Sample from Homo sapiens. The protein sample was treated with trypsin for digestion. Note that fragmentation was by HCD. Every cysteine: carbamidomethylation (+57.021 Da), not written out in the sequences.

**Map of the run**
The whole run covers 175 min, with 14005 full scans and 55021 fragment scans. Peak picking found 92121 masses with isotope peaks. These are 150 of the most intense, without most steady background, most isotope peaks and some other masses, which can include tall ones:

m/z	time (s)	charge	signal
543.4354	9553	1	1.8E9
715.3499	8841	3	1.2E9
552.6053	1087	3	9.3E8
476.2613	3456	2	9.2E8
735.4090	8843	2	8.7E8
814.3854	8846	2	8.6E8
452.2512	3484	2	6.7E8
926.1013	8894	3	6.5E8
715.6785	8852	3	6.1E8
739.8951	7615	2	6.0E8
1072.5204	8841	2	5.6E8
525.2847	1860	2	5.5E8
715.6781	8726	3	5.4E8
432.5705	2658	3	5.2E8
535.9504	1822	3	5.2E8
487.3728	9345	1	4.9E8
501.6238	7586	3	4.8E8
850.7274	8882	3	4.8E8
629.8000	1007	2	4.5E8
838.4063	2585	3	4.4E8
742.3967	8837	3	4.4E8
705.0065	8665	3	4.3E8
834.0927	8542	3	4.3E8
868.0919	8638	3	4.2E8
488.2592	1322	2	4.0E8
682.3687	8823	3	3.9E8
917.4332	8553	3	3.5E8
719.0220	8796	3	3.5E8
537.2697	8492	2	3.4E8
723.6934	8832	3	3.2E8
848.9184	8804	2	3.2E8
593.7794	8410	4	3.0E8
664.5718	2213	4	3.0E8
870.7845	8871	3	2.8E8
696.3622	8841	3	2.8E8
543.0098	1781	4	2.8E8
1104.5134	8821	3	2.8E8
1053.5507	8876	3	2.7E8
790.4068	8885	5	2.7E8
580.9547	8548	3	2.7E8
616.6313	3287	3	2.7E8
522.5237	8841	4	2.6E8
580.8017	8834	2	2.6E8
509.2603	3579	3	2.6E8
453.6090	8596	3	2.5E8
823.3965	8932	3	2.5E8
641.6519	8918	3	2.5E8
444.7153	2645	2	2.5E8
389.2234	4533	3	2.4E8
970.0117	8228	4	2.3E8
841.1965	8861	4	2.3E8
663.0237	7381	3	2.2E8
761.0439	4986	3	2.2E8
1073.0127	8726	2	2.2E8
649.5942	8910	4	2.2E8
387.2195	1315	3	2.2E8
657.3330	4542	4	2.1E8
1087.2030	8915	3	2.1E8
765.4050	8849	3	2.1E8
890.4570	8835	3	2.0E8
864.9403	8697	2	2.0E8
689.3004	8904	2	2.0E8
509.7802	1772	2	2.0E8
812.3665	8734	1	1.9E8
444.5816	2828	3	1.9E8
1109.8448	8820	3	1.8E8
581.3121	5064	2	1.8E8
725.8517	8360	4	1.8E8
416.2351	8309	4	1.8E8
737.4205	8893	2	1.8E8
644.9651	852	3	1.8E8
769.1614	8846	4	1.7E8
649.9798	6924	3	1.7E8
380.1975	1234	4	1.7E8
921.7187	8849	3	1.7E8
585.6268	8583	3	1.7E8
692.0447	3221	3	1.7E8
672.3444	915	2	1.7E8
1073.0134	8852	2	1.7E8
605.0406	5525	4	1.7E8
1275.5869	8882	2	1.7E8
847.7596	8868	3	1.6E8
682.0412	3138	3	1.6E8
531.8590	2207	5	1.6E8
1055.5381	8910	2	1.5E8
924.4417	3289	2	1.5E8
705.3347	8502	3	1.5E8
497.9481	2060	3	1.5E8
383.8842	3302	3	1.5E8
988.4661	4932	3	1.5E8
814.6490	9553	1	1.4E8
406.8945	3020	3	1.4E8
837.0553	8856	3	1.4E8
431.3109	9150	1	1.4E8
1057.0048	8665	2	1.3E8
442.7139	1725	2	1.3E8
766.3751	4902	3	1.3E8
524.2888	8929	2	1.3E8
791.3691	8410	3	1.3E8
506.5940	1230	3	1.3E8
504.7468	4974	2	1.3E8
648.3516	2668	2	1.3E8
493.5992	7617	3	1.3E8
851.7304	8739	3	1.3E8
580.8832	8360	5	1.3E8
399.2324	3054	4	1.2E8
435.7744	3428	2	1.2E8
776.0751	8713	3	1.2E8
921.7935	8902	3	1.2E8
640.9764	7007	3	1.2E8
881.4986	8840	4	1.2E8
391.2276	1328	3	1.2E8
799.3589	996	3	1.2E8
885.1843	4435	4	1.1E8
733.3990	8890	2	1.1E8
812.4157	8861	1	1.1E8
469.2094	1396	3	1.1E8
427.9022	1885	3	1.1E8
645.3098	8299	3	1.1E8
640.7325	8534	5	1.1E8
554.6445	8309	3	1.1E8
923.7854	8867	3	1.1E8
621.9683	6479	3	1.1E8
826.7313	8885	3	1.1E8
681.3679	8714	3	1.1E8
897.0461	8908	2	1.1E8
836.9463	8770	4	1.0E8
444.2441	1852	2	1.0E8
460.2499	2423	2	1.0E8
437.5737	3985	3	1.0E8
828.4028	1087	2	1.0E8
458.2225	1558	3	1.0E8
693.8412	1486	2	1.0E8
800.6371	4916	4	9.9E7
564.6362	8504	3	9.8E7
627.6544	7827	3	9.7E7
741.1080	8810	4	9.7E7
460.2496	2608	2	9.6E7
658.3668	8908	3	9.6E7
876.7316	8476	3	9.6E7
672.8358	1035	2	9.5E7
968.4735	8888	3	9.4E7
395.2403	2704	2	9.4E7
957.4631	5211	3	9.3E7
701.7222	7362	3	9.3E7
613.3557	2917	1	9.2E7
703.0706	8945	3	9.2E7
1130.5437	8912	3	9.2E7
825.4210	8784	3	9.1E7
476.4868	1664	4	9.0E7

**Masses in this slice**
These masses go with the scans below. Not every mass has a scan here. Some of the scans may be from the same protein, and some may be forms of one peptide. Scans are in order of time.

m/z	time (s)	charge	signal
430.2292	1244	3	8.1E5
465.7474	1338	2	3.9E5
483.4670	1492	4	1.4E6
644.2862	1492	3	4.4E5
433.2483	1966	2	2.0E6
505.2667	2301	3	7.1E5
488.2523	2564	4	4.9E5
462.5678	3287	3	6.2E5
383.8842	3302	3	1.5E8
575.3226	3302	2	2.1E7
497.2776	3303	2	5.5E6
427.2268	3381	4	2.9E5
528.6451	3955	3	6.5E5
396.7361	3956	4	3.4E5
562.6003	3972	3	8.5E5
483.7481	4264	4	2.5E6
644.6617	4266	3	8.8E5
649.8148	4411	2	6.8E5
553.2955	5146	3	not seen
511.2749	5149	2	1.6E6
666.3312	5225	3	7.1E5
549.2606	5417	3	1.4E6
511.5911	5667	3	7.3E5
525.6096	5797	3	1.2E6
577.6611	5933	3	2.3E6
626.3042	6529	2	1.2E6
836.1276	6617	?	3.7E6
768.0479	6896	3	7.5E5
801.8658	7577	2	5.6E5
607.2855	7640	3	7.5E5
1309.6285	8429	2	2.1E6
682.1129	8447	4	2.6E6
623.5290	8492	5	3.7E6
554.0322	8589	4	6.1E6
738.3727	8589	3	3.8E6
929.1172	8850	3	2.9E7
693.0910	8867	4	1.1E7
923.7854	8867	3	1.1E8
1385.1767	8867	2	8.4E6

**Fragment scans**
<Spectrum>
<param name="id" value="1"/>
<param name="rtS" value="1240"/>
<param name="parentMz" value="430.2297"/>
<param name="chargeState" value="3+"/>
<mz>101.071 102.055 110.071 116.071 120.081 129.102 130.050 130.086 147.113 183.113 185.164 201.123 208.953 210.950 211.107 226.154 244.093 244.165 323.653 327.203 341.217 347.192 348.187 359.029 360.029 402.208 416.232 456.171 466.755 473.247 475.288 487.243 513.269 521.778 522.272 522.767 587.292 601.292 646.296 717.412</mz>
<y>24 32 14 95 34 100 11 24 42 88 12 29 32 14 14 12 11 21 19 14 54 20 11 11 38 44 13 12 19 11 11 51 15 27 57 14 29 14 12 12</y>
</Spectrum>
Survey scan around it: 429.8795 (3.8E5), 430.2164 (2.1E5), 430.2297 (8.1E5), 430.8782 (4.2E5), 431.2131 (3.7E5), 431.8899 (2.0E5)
Likeliest peptide: EVQTNELKAEK (confidence 99%)
Protein: Band 4.1-like protein 2 (EPB41L2, O43491)
Peak labels:
101.071,immonium Q
102.055,a1
129.102,y1-18
130.086,y1-17
147.113,y1
201.123,a2
211.107,b2-18
347.192,y3
416.232,y7^2
466.755,y8^2
475.288,y4
521.778,y9-18^2
522.272,y9-17^2
717.412,y6

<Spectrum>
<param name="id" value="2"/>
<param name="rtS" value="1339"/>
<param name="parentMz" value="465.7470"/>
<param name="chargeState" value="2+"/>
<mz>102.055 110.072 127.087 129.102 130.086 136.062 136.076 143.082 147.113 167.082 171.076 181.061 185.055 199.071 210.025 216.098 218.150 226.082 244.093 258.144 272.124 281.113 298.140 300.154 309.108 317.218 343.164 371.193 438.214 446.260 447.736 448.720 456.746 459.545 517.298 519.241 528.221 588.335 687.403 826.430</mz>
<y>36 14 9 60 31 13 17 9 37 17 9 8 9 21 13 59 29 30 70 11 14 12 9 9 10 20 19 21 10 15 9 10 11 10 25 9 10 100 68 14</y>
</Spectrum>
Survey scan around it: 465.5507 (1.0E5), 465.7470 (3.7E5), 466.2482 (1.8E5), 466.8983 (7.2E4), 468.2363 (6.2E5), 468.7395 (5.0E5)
Likeliest peptide: NEVAAEVAK (confidence 99%)
Protein: Methionine--tRNA ligase, cytoplasmic (MARS1, P56192)
Peak labels:
102.055,immonium E
129.102,y1-18
130.086,y1-17
143.082,int(AA)
147.113,y1
216.098,a2
218.150,y2
226.082,b2-18
244.093,b2
272.124,int(AAE)
300.154,int(EVA)
317.218,y3
343.164,b3
371.193,int(EVAA)
446.260,y4
456.746,precursor-18^2
517.298,y5
588.335,y6
687.403,y7

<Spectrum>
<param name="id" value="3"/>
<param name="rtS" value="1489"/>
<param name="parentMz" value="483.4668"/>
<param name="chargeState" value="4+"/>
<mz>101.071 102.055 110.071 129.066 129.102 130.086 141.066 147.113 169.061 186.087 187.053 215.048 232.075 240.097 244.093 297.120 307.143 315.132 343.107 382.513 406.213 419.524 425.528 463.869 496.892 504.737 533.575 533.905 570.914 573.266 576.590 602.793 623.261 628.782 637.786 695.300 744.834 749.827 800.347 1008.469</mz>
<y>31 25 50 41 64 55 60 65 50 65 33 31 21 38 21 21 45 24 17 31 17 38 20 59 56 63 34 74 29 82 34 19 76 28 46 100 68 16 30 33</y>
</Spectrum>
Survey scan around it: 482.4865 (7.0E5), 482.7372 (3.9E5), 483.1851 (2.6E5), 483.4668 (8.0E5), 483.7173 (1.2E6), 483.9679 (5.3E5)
Likeliest peptide: ANEQVDEHGCSWRSGAK (confidence 99%)
Protein: Leucine--tRNA ligase, mitochondrial (LARS2, Q15031)
Peak labels:
101.071,immonium Q
102.055,immonium E
110.071,immonium H
129.066,int(GA)
129.102,y1-18
130.086,y1-17
147.113,y1
169.061,b2-17
186.087,b2
244.093,int(NE)
297.120,b3-18
315.132,b3
382.513,y10^3
425.528,y11^3
463.869,y12^3
496.892,y13^3
504.737,y9^2
573.266,y10^2
628.782,y11-18^2
637.786,y11^2
695.300,y12^2
744.834,y13^2
800.347,y14-17^2
1008.469,y9

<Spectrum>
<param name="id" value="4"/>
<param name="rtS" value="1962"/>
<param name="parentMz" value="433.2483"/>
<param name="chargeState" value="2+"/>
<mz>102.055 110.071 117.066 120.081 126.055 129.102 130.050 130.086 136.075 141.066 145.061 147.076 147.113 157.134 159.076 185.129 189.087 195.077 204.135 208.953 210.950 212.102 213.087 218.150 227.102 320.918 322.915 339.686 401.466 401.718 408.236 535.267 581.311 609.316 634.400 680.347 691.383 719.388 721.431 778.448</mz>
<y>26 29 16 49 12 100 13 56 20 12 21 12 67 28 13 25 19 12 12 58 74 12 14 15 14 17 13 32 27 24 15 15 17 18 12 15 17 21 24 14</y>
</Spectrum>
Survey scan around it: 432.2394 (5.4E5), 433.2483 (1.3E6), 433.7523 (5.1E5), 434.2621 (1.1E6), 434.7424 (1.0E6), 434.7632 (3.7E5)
Likeliest peptide: SGSFRLAK (confidence 99%)
Protein: Histone H1.0 (H1-0, P07305)
Peak labels:
117.066,a2
120.081,immonium F
129.102,y1-18
130.086,y1-17
145.061,b2
147.113,y1
218.150,y2
535.267,b5
634.400,y5
691.383,a7
719.388,b7
721.431,y6
778.448,y7

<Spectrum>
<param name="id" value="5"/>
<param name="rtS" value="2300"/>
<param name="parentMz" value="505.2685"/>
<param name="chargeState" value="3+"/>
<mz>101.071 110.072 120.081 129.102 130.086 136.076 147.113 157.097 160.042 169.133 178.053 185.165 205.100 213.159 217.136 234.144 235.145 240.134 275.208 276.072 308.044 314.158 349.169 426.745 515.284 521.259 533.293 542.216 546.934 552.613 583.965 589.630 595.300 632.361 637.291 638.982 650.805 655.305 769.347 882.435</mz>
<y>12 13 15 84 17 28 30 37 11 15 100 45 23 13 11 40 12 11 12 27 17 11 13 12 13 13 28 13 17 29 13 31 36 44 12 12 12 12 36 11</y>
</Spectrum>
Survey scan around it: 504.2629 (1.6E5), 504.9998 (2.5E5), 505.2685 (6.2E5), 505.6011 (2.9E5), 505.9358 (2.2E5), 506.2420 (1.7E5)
Likeliest peptide: SSHETLNIVEEKK (confidence 99%)
Protein: Band 4.1-like protein 2 (EPB41L2, O43491)
Peak labels:
110.072,immonium H
129.102,y1-18
130.086,y1-17
147.113,y1
275.208,y2
515.284,y4-18
533.293,y4
542.216,b5
632.361,y5
637.291,b6-18
655.305,b6
769.347,b7
882.435,b8

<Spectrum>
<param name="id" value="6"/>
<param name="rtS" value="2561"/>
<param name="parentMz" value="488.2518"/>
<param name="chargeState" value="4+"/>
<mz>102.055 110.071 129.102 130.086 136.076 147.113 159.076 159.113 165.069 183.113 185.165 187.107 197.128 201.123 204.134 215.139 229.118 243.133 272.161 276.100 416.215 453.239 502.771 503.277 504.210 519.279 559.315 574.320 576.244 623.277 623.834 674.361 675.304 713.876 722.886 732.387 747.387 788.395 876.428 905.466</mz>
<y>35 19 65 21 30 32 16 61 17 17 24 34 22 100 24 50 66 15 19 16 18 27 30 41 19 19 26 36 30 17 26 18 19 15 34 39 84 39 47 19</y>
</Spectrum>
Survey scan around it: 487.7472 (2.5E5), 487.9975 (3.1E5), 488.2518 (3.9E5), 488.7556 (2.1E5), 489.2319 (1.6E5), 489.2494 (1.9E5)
Likeliest peptide: VEM(+15.99)QPTELVSKEREEK via the M+2 peak (confidence 90%)
Protein: Band 4.1-like protein 2 (EPB41L2, O43491)
Peak labels:
102.055,immonium E
129.102,y1-18
130.086,y1-17
147.113,y1
201.123,a2
229.118,b2
453.239,y7^2
502.771,y8^2
503.277,y8^2 iso1
504.210,b4
559.315,y9^2
623.834,y10^2
674.361,y11^2
713.876,y12-18^2
722.886,y12^2
905.466,y7

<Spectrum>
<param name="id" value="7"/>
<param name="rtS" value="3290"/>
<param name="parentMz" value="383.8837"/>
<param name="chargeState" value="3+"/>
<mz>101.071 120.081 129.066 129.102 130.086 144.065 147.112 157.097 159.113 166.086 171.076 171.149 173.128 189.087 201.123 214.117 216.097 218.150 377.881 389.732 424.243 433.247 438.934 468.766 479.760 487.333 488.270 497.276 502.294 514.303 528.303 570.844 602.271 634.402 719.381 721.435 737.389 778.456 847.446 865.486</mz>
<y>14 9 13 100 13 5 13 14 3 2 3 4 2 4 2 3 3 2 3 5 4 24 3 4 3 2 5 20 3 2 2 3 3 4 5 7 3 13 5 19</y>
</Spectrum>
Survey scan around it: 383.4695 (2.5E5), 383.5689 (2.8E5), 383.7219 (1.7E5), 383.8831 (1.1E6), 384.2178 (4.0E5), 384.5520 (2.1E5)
Against scan 4, this peptide measures about 284.15 Da heavier. Shared peaks include scan 4's y1, y2, y5, y6 and y7.
Likeliest peptide: GVGASGSFRLAK (confidence 99%)
Protein: Histone H1.0 (H1-0, P07305)
Peak labels:
101.071,int(GA-28)
120.081,immonium F
129.066,int(GA)
129.102,a2
130.086,y1-17
147.112,y1
157.097,b2
201.123,y2-17
214.117,b3
216.097,int(GAS)
218.150,y2
377.881,precursor-18^3
389.732,y7^2
424.243,y8-18^2
433.247,y8^2
468.766,y9^2
487.333,y4
488.270,y10-18^2
497.276,y10^2
634.402,y5
721.435,y6
778.456,y7
865.486,y8

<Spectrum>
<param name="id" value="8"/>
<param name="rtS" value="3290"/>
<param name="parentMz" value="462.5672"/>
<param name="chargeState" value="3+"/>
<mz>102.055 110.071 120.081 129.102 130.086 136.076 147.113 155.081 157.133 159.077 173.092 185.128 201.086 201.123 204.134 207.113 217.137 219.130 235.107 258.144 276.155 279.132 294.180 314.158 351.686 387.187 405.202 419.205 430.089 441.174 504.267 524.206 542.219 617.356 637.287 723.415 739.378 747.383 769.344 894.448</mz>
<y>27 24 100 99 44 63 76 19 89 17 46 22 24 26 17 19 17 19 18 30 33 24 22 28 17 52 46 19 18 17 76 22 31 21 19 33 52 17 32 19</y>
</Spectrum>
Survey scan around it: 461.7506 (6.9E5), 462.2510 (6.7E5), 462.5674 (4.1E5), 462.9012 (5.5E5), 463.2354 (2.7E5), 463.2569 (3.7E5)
Against scan 5, the neutral mass is about 128.10 Da lighter. Shared peaks include that scan's b5, b7 and y1. Moved by the same mass: scan 5's y5 to 504.267 (y4 here).
Likeliest peptide: SSHETLNIVEEK (confidence 99%)
Protein: Band 4.1-like protein 2 (EPB41L2, O43491)
Peak labels:
102.055,immonium E
110.071,immonium H
129.102,y1-18
130.086,y1-17
147.113,y1
258.144,y2-18
276.155,y2
387.187,y3-18
405.202,y3
441.174,b4
504.267,y4
524.206,b5-18
542.219,b5
617.356,y5
637.287,b6-18
769.344,b7

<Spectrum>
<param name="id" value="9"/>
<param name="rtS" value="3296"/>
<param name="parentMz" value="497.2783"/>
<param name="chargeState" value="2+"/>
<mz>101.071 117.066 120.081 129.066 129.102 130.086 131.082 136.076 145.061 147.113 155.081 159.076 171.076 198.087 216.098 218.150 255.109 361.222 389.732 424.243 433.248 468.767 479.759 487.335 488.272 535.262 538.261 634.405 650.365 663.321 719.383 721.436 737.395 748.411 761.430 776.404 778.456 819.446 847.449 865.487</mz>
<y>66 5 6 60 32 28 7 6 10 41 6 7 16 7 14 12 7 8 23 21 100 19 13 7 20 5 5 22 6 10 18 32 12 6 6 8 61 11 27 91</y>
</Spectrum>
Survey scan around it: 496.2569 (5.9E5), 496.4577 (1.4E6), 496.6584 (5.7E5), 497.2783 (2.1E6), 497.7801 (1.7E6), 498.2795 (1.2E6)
Compared with scan 4, this peptide measures about 128.06 Da heavier. Shared peaks include that scan's y1, y2, y5, y6 and y7. Moved by the same mass: that scan's b5 to 663.321 (b7 here), b7 to 847.449 (b9 here).
Likeliest peptide: GASGSFRLAK (confidence 99%)
Protein: Histone H1.0 (H1-0, P07305)
Peak labels:
101.071,a2
117.066,int(SG-28)
120.081,immonium F
129.066,b2
129.102,y1-18
130.086,y1-17
131.082,int(AS-28)
145.061,int(SG)
147.113,y1
159.076,int(AS)
198.087,b3-18
216.098,b3
218.150,y2
255.109,b4-18
361.222,y6^2
389.732,y7^2
424.243,y8-18^2
433.248,y8^2
468.767,y9^2
487.335,y4
488.272,precursor-18^2
634.405,y5
663.321,b7
721.436,y6
748.411,a8
761.430,y7-17
776.404,b8
778.456,y7
819.446,a9
847.449,b9
865.487,y8

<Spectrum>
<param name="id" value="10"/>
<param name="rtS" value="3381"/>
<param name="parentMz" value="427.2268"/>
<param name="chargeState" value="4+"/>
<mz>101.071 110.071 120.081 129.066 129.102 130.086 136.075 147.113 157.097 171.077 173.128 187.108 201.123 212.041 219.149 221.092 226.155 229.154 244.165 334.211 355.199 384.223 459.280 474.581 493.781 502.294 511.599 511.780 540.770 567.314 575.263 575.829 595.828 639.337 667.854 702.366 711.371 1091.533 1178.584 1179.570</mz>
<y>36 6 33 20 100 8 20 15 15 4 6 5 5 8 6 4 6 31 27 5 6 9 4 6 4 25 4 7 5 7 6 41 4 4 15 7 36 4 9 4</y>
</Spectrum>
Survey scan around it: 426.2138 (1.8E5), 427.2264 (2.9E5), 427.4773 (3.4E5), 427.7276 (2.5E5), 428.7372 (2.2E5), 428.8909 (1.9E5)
Compared with scan 7, this peptide measures about 556.25 Da heavier. Shared peaks include scan 7's b2 and y1. Moved by the same mass, divided by the ion's charge: that scan's y7^2 to 667.854 (y12^2 here), y8^2 to 711.371 (y13^2 here).
Likeliest peptide: GVGASGSFRLAKSDEPK (confidence 99%)
Protein: Histone H1.0 (H1-0, P07305)
Peak labels:
101.071,int(GA-28)
120.081,immonium F
129.066,int(GA)
129.102,a2
130.086,y1-17
147.113,y1
157.097,b2
187.108,y3^2
226.155,y2-18
244.165,y2
355.199,y3-18
474.581,y13^3
575.263,y5
595.828,y10^2
667.854,y12^2
702.366,y13-18^2
711.371,y13^2

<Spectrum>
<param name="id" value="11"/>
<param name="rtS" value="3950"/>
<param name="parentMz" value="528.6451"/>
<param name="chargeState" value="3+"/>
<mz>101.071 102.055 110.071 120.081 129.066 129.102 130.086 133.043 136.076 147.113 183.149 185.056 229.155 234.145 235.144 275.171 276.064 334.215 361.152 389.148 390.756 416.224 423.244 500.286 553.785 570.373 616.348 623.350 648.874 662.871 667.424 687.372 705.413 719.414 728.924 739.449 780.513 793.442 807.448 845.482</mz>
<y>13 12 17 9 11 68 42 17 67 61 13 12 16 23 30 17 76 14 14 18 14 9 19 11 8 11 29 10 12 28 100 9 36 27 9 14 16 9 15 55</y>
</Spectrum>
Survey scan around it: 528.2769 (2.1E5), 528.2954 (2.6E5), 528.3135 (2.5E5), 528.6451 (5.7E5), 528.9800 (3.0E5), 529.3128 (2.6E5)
Likeliest peptide: RSATLPLPARSSSLK (confidence 90%)
Protein: Sorbin and SH3 domain-containing protein 1 (SORBS1, Q9BX66)
Peak labels:
129.102,y1-18
130.086,y1-17
147.113,y1
416.224,b4
423.244,y8^2
662.871,b13^2
705.413,y14-18^2
719.414,b14^2
739.449,b7
845.482,y8

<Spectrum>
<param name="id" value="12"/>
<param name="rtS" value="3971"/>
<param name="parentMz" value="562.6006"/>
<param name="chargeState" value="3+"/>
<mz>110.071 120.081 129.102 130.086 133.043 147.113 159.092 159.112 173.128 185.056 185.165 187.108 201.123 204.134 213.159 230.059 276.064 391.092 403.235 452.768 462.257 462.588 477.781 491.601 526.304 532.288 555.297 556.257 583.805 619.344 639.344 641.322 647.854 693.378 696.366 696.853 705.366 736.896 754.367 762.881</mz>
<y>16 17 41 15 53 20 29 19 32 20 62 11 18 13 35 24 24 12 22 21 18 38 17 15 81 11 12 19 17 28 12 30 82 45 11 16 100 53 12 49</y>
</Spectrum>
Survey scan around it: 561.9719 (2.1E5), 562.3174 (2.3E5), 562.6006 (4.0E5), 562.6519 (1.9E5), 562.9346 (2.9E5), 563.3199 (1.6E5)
Likeliest peptide: CDDGWFVGTSRRTK via the M+1 peak (confidence 99%)
Protein: Sorbin and SH3 domain-containing protein 1 (SORBS1, Q9BX66) (or a close relative)
Peak labels:
120.081,immonium F
129.102,y1-18
130.086,y1-17
133.043,a1
147.113,y1
159.092,immonium W
276.064,b2
391.092,b3
403.235,y7^2
452.768,y8^2
526.304,y9^2
556.257,precursor-18^3
619.344,y10^2
639.344,y11-17^2
647.854,y11^2
696.366,y12-18^2
696.853,y12-17^2
705.366,y12^2
754.367,y13-17^2
762.881,y13^2

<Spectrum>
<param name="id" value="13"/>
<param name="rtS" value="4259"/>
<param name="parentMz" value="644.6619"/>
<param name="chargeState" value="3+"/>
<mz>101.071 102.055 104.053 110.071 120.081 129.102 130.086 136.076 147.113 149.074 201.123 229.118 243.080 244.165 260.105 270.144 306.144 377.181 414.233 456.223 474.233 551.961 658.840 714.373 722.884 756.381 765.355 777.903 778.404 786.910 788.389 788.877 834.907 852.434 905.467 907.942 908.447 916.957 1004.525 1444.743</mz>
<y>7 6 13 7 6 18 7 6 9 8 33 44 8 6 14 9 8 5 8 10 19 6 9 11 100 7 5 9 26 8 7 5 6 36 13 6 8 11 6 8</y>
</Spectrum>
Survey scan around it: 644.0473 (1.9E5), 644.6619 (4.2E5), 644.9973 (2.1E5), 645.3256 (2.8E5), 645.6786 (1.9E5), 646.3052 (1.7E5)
Likeliest peptide: VEMQPTELVSKEREEK (confidence 90%)
Protein: Band 4.1-like protein 2 (EPB41L2, O43491)
Peak labels:
101.071,immonium Q
102.055,immonium E
104.053,immonium M
129.102,y1-18
130.086,y1-17
147.113,y1
201.123,a2
229.118,b2
260.105,int(MQ)
714.373,y12-17^2
722.884,y12^2
777.903,y13-18^2
778.404,y13-17^2
786.910,y13^2
852.434,y14^2
905.467,y7
907.942,y15-18^2
908.447,y15-17^2
916.957,y15^2
1004.525,y8
1444.743,y12

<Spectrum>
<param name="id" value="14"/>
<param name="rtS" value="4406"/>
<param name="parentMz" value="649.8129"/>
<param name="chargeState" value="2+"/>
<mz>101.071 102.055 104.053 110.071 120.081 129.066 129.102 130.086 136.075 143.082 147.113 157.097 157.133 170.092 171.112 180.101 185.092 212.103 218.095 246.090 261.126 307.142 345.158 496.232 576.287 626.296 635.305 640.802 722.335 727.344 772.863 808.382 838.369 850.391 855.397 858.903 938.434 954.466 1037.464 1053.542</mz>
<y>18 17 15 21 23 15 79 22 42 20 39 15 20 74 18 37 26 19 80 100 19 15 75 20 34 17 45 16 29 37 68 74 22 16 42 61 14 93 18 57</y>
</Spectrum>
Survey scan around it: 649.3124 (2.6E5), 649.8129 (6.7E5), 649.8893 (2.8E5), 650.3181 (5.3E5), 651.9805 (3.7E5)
Likeliest peptide: NMVVQTNMYAK (confidence 99%)
Protein: PiggyBac transposable element-derived protein 5 (PGBD5, Q8N414)
Peak labels:
101.071,immonium Q
104.053,immonium M
129.102,y1-18
130.086,y1-17
136.075,immonium Y
147.113,y1
218.095,a2
246.090,b2
345.158,b3
626.296,y5
640.802,precursor-18^2
727.344,y6
838.369,y7-17
855.397,y7
954.466,y8
1053.542,y9

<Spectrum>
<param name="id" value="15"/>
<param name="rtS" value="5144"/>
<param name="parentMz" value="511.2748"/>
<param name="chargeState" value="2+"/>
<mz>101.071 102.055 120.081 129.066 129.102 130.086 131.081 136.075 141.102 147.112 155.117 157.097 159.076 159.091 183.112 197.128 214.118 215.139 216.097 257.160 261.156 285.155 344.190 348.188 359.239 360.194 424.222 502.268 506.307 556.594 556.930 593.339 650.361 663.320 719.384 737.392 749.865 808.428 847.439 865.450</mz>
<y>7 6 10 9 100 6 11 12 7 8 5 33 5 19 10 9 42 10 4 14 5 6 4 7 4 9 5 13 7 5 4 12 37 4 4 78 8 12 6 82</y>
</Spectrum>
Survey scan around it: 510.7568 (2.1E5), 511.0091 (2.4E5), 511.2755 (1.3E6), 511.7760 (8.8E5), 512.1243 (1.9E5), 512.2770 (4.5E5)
Compared with scan 7, the neutral mass is about 128.09 Da lighter. Recurring here: that scan's b2 and b3. Moved by the same mass: scan 7's y4 to 359.239 (y3 here), y5 to 506.307 (y4 here), y6 to 593.339 (y5 here), y7 to 650.361 (y6 here), y8 to 737.392 (y7 here).
Likeliest peptide: GVGASGSFRLA (confidence 99%)
Protein: Histone H1.0 (H1-0, P07305)
Peak labels:
101.071,int(GA-28)
120.081,immonium F
129.066,int(GA)
129.102,a2
131.081,int(AS-28)
157.097,b2
159.076,int(AS)
214.118,b3
216.097,int(GAS)
257.160,a4
285.155,b4
359.239,y3
360.194,y7-18^2
424.222,y9-18^2
502.268,precursor-18^2
506.307,y4
593.339,y5
650.361,y6
719.384,y7-18
737.392,y7
808.428,y8
847.439,y9-18
865.450,y9

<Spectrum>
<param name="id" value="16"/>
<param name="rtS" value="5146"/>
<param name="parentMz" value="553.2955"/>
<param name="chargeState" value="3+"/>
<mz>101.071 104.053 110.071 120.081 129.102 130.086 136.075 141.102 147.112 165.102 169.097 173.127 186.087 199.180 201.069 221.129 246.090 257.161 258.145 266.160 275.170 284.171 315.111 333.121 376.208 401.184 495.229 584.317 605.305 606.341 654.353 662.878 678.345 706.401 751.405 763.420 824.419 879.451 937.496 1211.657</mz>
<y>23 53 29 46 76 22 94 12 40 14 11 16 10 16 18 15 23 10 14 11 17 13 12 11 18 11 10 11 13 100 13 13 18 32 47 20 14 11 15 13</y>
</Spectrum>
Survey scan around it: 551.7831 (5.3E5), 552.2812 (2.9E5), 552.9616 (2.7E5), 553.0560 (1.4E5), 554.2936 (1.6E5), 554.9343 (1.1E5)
Likeliest peptide: MNSLPAERIQEIQK via the M+1 peak (confidence 90%)
Protein: Glycylpeptide N-tetradecanoyltransferase 1 (NMT1, P30419)
Peak labels:
101.071,immonium Q
104.053,immonium M
129.102,y1-18
130.086,y1-17
147.112,y1
246.090,b2
257.161,y2-18
258.145,y2-17
275.170,y2
315.111,b3-18
333.121,b3
606.341,y10^2
662.878,y11^2
706.401,y12^2
763.420,y13^2
1211.657,y10

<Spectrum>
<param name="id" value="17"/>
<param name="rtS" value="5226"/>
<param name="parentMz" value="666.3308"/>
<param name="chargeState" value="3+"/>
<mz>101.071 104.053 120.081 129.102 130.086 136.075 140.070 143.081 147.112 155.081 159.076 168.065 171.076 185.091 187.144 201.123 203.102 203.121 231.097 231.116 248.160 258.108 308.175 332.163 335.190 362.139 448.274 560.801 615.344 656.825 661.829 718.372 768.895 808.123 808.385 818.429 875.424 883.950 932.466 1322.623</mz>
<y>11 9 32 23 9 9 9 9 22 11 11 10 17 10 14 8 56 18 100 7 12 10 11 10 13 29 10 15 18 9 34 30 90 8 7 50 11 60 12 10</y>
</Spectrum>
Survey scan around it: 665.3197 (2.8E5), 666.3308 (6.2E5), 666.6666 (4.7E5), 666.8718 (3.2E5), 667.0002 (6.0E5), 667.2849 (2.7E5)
Likeliest peptide: TEMVTISDASQRTEISTK (confidence 99%)
Protein: Band 4.1-like protein 2 (EPB41L2, O43491)
Peak labels:
101.071,immonium Q
104.053,immonium M
129.102,y1-18
130.086,y1-17
147.112,y1
159.076,int(AS)
201.123,int(VT)
203.102,a2
203.121,int(MV-28)
231.097,b2
231.116,int(MV)
248.160,y2
332.163,int(MVT)
335.190,y3
362.139,b3
448.274,y4
560.801,y10^2
661.829,y12^2
718.372,y13^2
768.895,y14^2
818.429,y15^2
875.424,b16^2
883.950,y16^2

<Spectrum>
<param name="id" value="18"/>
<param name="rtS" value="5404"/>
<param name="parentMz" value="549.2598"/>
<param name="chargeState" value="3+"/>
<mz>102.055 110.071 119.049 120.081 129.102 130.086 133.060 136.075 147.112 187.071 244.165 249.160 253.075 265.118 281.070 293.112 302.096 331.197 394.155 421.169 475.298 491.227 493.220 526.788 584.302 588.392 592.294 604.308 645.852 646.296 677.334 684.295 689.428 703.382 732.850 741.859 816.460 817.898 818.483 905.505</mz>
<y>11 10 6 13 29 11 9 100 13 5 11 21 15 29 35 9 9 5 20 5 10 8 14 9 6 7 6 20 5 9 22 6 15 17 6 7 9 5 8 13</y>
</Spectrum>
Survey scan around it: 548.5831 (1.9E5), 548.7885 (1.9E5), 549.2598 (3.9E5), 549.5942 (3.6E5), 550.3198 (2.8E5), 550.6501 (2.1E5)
Likeliest peptide: YEGEDFSETLTRAK (confidence 99%)
Protein: Endoplasmic reticulum chaperone BiP (HSPA5, P11021)
Peak labels:
102.055,immonium E
120.081,immonium F
129.102,y1-18
130.086,y1-17
136.075,immonium Y
147.112,y1
187.071,int(EG)
265.118,a2
293.112,b2
302.096,int(GED)
475.298,y4
526.788,y9^2
584.302,y10^2
677.334,y12^2
689.428,y6
732.850,y13-18^2
741.859,y13^2
905.505,y8

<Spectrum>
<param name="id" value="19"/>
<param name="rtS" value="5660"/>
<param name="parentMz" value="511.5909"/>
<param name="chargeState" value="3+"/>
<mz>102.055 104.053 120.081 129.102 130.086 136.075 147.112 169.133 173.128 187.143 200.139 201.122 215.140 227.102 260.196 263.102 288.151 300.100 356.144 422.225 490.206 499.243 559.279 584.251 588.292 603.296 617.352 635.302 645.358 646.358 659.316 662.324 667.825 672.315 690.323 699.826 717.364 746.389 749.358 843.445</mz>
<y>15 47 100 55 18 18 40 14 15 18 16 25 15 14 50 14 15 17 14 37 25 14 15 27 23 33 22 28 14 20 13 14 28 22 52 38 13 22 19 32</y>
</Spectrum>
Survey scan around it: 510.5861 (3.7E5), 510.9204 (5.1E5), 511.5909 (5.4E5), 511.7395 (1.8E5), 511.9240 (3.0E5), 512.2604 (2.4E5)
Likeliest peptide: MSRDISPEEIDLK (confidence 99%)
Protein: Sorbin and SH3 domain-containing protein 1 (SORBS1, Q9BX66)
Peak labels:
102.055,immonium E
104.053,immonium M
129.102,y1-18
130.086,y1-17
147.112,y1
260.196,y2
356.144,int(PEE)
422.225,y7^2
490.206,b4
584.251,int(PEEID)
603.296,b5
617.352,y5
662.324,a6
672.315,b6-18
690.323,b6
746.389,y6
843.445,y7

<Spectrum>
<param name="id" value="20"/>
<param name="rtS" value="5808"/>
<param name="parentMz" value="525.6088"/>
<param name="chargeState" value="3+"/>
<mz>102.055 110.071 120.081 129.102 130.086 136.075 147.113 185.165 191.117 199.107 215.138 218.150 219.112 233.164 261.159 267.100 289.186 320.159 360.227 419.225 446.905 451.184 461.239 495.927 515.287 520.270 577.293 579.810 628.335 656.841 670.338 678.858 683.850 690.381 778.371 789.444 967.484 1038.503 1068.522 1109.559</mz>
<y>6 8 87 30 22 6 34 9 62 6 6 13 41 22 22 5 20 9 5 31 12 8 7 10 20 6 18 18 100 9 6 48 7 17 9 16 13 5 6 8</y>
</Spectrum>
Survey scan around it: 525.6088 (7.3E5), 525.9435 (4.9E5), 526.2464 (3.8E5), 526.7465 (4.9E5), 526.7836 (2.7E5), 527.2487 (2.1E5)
Likeliest peptide: AFTPEGERLIGDAAK (confidence 99%)
Protein: Endoplasmic reticulum chaperone BiP (HSPA5, P11021)
Peak labels:
102.055,immonium E
120.081,immonium F
129.102,y1-18
130.086,y1-17
147.113,y1
191.117,a2
199.107,int(TP)
218.150,y2
219.112,b2
289.186,y3
320.159,b3
419.225,y12^3
461.239,y5
515.287,y10^2
579.810,y11^2
628.335,y12^2
670.338,b13-18^2
678.858,y13^2

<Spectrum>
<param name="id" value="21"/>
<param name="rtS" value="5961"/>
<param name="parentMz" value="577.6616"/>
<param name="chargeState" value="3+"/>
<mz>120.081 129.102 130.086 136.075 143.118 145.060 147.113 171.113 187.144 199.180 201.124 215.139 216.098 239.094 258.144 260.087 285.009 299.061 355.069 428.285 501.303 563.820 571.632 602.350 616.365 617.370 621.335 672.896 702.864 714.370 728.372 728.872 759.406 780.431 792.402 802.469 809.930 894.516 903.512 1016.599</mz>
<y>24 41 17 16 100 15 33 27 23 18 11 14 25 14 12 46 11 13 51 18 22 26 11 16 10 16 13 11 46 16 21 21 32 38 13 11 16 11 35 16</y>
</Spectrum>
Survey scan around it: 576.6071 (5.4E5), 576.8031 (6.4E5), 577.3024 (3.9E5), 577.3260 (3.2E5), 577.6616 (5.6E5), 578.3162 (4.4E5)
Likeliest peptide: not identified
Seems to contain ions of: GISQTNLITTVTPEKK/3 at m/z 577.33, with y1 147.113, b2 171.113, b3 258.144, y4 501.303, y5 602.350, y7 802.469, y8 903.512, y9 1016.599

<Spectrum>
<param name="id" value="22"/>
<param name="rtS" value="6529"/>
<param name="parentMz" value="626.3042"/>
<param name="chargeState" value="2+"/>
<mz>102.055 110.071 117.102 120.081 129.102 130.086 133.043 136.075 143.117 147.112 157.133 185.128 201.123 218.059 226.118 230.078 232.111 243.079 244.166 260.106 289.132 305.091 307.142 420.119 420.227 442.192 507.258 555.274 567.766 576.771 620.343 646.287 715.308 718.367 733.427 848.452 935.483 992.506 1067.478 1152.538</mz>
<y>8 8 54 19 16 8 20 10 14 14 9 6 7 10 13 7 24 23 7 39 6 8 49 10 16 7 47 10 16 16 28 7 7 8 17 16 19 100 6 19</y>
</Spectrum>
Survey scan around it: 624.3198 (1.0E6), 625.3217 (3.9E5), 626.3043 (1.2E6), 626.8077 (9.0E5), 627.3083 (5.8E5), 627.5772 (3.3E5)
Likeliest peptide: VCGSN(+0.98)LLSICK (confidence 99%)
Protein: Myelin proteolipid protein (PLP1, P60201)
Peak labels:
129.102,y1-18
130.086,y1-17
133.043,immonium C(cam)
147.112,y1
201.123,int(LS)
218.059,int(CG)
232.111,a2
260.106,b2
289.132,a3
305.091,int(CGS)
307.142,y2
420.119,int(CGSN(+0.98))
420.227,y3
507.258,y4
567.766,y10-18^2
576.771,y10^2
620.343,y5
733.427,y6
848.452,y7
935.483,y8
992.506,y9
1152.538,y10

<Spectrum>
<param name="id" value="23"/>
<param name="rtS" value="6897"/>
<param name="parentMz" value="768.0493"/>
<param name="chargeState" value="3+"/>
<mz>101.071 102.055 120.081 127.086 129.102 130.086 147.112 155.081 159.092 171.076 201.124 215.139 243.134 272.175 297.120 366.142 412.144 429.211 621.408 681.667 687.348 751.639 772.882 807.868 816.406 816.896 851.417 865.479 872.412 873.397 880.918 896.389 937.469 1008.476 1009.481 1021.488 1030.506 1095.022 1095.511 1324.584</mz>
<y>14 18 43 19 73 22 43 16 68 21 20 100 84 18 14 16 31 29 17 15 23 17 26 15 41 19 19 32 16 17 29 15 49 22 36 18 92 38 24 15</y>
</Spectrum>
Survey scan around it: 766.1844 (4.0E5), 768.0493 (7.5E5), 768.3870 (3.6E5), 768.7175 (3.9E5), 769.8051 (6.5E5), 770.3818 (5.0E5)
Likeliest peptide: IEWLESHQDADIEDFKAKK (confidence 99%)
Protein: Endoplasmic reticulum chaperone BiP (HSPA5, P11021)
Peak labels:
101.071,immonium Q
102.055,immonium E
120.081,immonium F
129.102,y1-18
130.086,y1-17
147.112,y1
159.092,immonium W
215.139,a2
243.134,b2
429.211,b3
621.408,y5
772.882,y13^2
816.406,y14^2
865.479,y7
872.412,y15-17^2
880.918,y15^2
937.469,y16^2
1021.488,y17-18^2
1030.506,y17^2
1095.022,y18^2
1324.584,b11

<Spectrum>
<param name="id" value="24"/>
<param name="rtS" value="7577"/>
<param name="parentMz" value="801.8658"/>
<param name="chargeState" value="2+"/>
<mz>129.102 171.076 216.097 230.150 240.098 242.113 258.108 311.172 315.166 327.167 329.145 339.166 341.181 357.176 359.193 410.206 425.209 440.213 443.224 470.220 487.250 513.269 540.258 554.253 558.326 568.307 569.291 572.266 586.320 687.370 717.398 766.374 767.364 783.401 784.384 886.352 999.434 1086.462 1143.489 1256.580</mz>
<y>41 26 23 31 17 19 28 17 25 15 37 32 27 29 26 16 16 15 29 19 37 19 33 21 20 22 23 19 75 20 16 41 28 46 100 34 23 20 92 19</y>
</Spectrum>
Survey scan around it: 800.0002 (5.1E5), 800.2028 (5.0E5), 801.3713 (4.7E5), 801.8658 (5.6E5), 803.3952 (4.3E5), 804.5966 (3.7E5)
Likeliest peptide: TSASIGSLCADARMY (confidence 90%)
Protein: Myelin proteolipid protein (PLP1, P60201)
Peak labels:
171.076,b2-18
242.113,b3-18
258.108,int(ADA)
329.145,b4-18
359.193,int(SASI)
540.258,y4
886.352,y7
999.434,y8
1086.462,y9
1143.489,y10
1256.580,y11

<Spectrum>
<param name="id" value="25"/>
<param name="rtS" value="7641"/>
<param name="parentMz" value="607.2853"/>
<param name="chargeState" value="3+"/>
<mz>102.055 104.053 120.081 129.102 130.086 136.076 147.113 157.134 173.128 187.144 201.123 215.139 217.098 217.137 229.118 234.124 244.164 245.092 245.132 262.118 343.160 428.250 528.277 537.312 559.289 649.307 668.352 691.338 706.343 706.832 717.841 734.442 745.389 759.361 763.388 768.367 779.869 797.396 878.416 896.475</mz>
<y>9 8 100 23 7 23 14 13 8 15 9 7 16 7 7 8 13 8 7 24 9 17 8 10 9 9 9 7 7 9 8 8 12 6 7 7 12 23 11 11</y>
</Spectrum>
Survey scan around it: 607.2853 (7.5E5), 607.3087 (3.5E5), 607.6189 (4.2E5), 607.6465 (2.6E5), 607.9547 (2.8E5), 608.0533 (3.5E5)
Likeliest peptide: FNFNGDTQVEMSFRK (confidence 99%)
Protein: Sorbin and SH3 domain-containing protein 1 (SORBS1, Q9BX66)
Peak labels:
102.055,immonium E
104.053,immonium M
120.081,immonium F
129.102,y1-18
130.086,y1-17
147.113,y1
201.123,int(VE-28)
229.118,int(VE)
234.124,a2
245.092,b2-17
262.118,b2
537.312,y4
649.307,y11^2
668.352,y5
706.343,y12^2
779.869,y13^2
797.396,y6
896.475,y7

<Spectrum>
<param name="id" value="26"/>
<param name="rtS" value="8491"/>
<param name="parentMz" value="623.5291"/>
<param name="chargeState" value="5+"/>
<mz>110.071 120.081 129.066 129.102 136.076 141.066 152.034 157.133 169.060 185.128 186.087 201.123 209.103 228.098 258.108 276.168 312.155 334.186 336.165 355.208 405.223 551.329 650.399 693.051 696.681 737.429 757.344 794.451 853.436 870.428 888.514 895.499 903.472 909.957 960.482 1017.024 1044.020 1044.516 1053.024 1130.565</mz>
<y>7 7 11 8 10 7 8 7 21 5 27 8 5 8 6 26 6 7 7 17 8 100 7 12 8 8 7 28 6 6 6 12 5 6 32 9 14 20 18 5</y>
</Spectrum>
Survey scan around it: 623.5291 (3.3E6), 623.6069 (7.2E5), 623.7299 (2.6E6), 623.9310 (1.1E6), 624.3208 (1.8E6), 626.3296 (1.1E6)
Likeliest peptide: GQTFRLPSGQYLQREEVDLTGSVPVHAK via the M+1 peak (confidence 90%)
Protein: Leucine--tRNA ligase, mitochondrial (LARS2, Q15031)
Peak labels:
110.071,immonium H
120.081,immonium F
129.102,y1-18
136.076,immonium Y
169.060,b2-17
186.087,b2
201.123,y2-17
209.103,int(HA)
276.168,y5^2
334.186,int(PVH)
355.208,y3
405.223,int(TFR)
551.329,y5
650.399,y6
737.429,y7
794.451,y8
895.499,y9
1044.020,b18-18^2
1044.516,b18-17^2
1053.024,b18^2

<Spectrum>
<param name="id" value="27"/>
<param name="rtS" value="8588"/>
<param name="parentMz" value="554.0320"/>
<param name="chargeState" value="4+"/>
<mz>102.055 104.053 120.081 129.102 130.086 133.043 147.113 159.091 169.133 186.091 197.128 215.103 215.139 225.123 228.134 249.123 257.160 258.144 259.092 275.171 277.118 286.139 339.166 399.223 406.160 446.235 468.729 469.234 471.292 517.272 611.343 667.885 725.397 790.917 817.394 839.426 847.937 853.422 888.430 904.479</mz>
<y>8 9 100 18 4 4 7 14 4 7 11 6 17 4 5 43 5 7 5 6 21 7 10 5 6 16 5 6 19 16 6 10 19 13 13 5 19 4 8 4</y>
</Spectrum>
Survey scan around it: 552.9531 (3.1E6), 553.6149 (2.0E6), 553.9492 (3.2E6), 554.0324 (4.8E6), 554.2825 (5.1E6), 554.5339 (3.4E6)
Likeliest peptide: FEELNMDLFRSTMKPVQK (confidence 99%)
Protein: Endoplasmic reticulum chaperone BiP (HSPA5, P11021)
Peak labels:
102.055,immonium E
104.053,immonium M
120.081,immonium F
129.102,y1-18
130.086,y1-17
147.113,y1
169.133,int(PV-28)
197.128,int(PV)
228.134,int(LN)
249.123,a2
257.160,y2-18
258.144,y2-17
259.092,int(EE)
275.171,y2
277.118,b2
406.160,b3
471.292,y4
611.343,y10^2
667.885,y11^2
725.397,y12^2
790.917,y13^2
839.426,y14-17^2
847.937,y14^2
904.479,y15^2

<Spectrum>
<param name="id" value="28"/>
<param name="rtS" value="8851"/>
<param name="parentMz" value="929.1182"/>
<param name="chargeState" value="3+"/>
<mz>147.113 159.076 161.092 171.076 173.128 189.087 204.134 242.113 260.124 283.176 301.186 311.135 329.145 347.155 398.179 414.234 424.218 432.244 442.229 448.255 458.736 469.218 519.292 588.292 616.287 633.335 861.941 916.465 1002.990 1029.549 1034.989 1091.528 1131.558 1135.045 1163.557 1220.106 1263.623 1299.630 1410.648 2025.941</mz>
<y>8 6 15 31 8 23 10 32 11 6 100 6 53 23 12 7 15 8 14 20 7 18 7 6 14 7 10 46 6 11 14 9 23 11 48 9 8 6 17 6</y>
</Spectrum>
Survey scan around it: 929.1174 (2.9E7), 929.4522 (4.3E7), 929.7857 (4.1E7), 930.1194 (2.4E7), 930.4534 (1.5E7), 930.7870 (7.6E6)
Likeliest peptide: TSASIGSLCADARM(+15.99)YGVLPWNAFPGK (confidence 99%)
Protein: Myelin proteolipid protein (PLP1, P60201)
Peak labels:
147.113,y1
159.076,int(SA)
161.092,a2
171.076,b2-18
189.087,b2
204.134,y2
242.113,b3-18
260.124,b3
283.176,y3-18
301.186,y3
329.145,b4-18
347.155,b4
398.179,int(PWN)
442.229,b5-18
448.255,y4
458.736,y8^2
469.218,int(PWNA)
519.292,y5
616.287,int(PWNAF)
633.335,y6
861.941,y15^2
916.465,y8
1002.990,y18-64^2
1029.549,y9
1034.989,y18^2
1091.528,y19^2
1131.558,y21-64^2
1135.045,y20^2
1163.557,y21^2
1220.106,y22^2
1263.623,y23^2

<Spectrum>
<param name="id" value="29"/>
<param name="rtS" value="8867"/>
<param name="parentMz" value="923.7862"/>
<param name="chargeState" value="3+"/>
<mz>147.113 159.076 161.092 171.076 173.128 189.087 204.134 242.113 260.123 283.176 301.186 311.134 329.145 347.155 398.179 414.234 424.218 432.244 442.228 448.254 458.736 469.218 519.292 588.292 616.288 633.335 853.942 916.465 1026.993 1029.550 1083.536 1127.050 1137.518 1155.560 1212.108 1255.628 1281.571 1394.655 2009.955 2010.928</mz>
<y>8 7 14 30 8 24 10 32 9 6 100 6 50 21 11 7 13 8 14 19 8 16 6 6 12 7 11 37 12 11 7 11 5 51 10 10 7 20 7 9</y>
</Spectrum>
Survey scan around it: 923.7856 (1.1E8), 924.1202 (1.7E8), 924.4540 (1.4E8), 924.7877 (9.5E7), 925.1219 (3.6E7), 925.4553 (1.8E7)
Against scan 28, this peptide measures about 16.00 Da lighter. Recurring here: scan 28's y2, y3, y4, y5, y6, y8, y8^2 and y9. Shifted by that mass, divided by the ion's charge: scan 28's y15^2 to 853.942, y18^2 to 1026.993, y19^2 to 1083.536, y20^2 to 1127.050, y21^2 to 1155.560.
Likeliest peptide: TSASIGSLCADARMYGVLPWNAFPGK (confidence 99%)
Protein: Myelin proteolipid protein (PLP1, P60201)
Peak labels:
147.113,y1
159.076,int(SA)
161.092,a2
171.076,b2-18
189.087,b2
204.134,y2
242.113,b3-18
260.123,b3
283.176,y3-18
301.186,y3
329.145,b4-18
347.155,b4
398.179,int(PWN)
442.228,b5-18
448.254,y4
458.736,y8^2
469.218,int(PWNA)
519.292,y5
616.288,int(PWNAF)
633.335,y6
853.942,y15^2
916.465,y8
1026.993,y18^2
1029.550,y9
1083.536,y19^2
1127.050,y20^2
1155.560,y21^2
1212.108,y22^2
1255.628,y23^2

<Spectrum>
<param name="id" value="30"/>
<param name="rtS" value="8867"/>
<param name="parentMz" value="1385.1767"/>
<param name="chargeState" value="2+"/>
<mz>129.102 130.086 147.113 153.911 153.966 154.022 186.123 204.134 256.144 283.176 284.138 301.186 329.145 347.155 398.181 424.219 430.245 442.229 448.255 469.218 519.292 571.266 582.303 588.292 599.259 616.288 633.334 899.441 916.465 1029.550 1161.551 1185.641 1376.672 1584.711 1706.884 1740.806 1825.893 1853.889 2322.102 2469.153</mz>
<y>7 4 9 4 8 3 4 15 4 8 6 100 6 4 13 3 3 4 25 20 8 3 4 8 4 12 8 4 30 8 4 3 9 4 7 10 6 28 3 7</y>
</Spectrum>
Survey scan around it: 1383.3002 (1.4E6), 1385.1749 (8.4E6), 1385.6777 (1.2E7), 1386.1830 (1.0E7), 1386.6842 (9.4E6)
Same neutral mass as scan 29, in a different charge state and at about the same time. Shared peaks include scan 29's y1, y2, y3, y4, y5, y6, y8 and y9.
Likeliest peptide: TSASIGSLCADARMYGVLPWNAFPGK (confidence 90%)
Protein: Myelin proteolipid protein (PLP1, P60201)
Peak labels:
129.102,y1-18
130.086,y1-17
147.113,y1
186.123,y2-18
204.134,y2
256.144,int(PW-28)
283.176,y3-18
284.138,int(PW)
301.186,y3
329.145,b4-18
347.155,b4
398.181,int(PWN)
430.245,y4-18
442.229,b5-18
448.255,y4
469.218,int(PWNA)
519.292,y5
616.288,int(PWNAF)
633.334,y6
899.441,y8-17
916.465,y8
1029.550,y9
1161.551,b22^2
1185.641,y11
1376.672,precursor-17^2
1584.711,b15
1706.884,y15
1740.806,b17
1825.893,a18
1853.889,b18
2322.102,b22
2469.153,b23

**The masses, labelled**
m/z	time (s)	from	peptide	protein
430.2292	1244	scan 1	EVQTNELKAEK	EPB41L2
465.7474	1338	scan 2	NEVAAEVAK	MARS1
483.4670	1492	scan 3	ANEQVDEHGCSWRSGAK	LARS2
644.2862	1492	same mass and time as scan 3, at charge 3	ANEQVDEHGCSWRSGAK	LARS2
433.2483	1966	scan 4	SGSFRLAK	H1-0
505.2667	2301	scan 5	SSHETLNIVEEKK	EPB41L2
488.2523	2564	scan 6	VEM(+15.99)QPTELVSKEREEK via the M+2 peak	EPB41L2
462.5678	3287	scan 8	SSHETLNIVEEK	EPB41L2
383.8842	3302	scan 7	GVGASGSFRLAK	H1-0
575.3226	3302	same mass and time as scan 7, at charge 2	GVGASGSFRLAK	H1-0
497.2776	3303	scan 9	GASGSFRLAK	H1-0
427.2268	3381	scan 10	GVGASGSFRLAKSDEPK	H1-0
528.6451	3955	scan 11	RSATLPLPARSSSLK	SORBS1
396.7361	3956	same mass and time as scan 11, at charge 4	RSATLPLPARSSSLK	SORBS1
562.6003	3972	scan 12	CDDGWFVGTSRRTK via the M+1 peak	SORBS1 (or a close relative)
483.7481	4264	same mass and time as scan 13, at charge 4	VEMQPTELVSKEREEK	EPB41L2
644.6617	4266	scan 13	VEMQPTELVSKEREEK	EPB41L2
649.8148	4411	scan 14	NMVVQTNMYAK	PGBD5
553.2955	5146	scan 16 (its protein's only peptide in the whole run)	MNSLPAERIQEIQK via the M+1 peak	NMT1 (rests on one peptide)
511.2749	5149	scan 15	GVGASGSFRLA	H1-0
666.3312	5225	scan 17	TEMVTISDASQRTEISTK	EPB41L2
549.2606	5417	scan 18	YEGEDFSETLTRAK	HSPA5
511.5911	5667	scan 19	MSRDISPEEIDLK	SORBS1
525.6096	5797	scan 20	AFTPEGERLIGDAAK	HSPA5
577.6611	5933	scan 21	unknown	-
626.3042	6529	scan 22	VCGSN(+0.98)LLSICK	PLP1
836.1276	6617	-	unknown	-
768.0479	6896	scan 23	IEWLESHQDADIEDFKAKK	HSPA5
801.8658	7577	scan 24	TSASIGSLCADARMY	PLP1
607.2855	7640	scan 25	FNFNGDTQVEMSFRK	SORBS1
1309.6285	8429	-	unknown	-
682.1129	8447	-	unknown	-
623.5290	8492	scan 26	GQTFRLPSGQYLQREEVDLTGSVPVHAK via the M+1 peak	LARS2
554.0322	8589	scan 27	FEELNMDLFRSTMKPVQK	HSPA5
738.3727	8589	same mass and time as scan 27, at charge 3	FEELNMDLFRSTMKPVQK	HSPA5
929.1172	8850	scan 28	TSASIGSLCADARM(+15.99)YGVLPWNAFPGK	PLP1
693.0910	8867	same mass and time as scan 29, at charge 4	TSASIGSLCADARMYGVLPWNAFPGK	PLP1
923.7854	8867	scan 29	TSASIGSLCADARMYGVLPWNAFPGK	PLP1
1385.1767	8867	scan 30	TSASIGSLCADARMYGVLPWNAFPGK	PLP1

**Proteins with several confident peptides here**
- Scans 1, 5, 6, 8, 13 and 17: 5 peptides of Band 4.1-like protein 2 (EPB41L2, O43491). These scans cover residues 161-176, 196-206, 682-694 and 875-892 of its 1005 residues.
- Scans 3 and 26: 2 peptides of Leucine--tRNA ligase, mitochondrial (LARS2, Q15031). These scans cover residues 216-232 and 601-628 of its 903 residues.
- Scans 4, 7, 9, 10 and 15: 5 peptides of Histone H1.0 (H1-0, P07305). These scans cover residues 86-102 of its 194 residues.
- Scans 11, 12, 19 and 25: 4 peptides of Sorbin and SH3 domain-containing protein 1 (SORBS1, Q9BX66). These scans cover residues 494-508, 551-563, 876-890 and 1264-1277 of its 1292 residues. 1 of the peptides could also come from a close relative.
- Scans 18, 20, 23 and 27: 4 peptides of Endoplasmic reticulum chaperone BiP (HSPA5, P11021). These scans cover residues 67-81, 313-344 and 602-620 of its 654 residues.
- Scans 22, 24, 28, 29 and 30: 3 peptides of Myelin proteolipid protein (PLP1, P60201). These scans cover residues 193-229 of its 277 residues.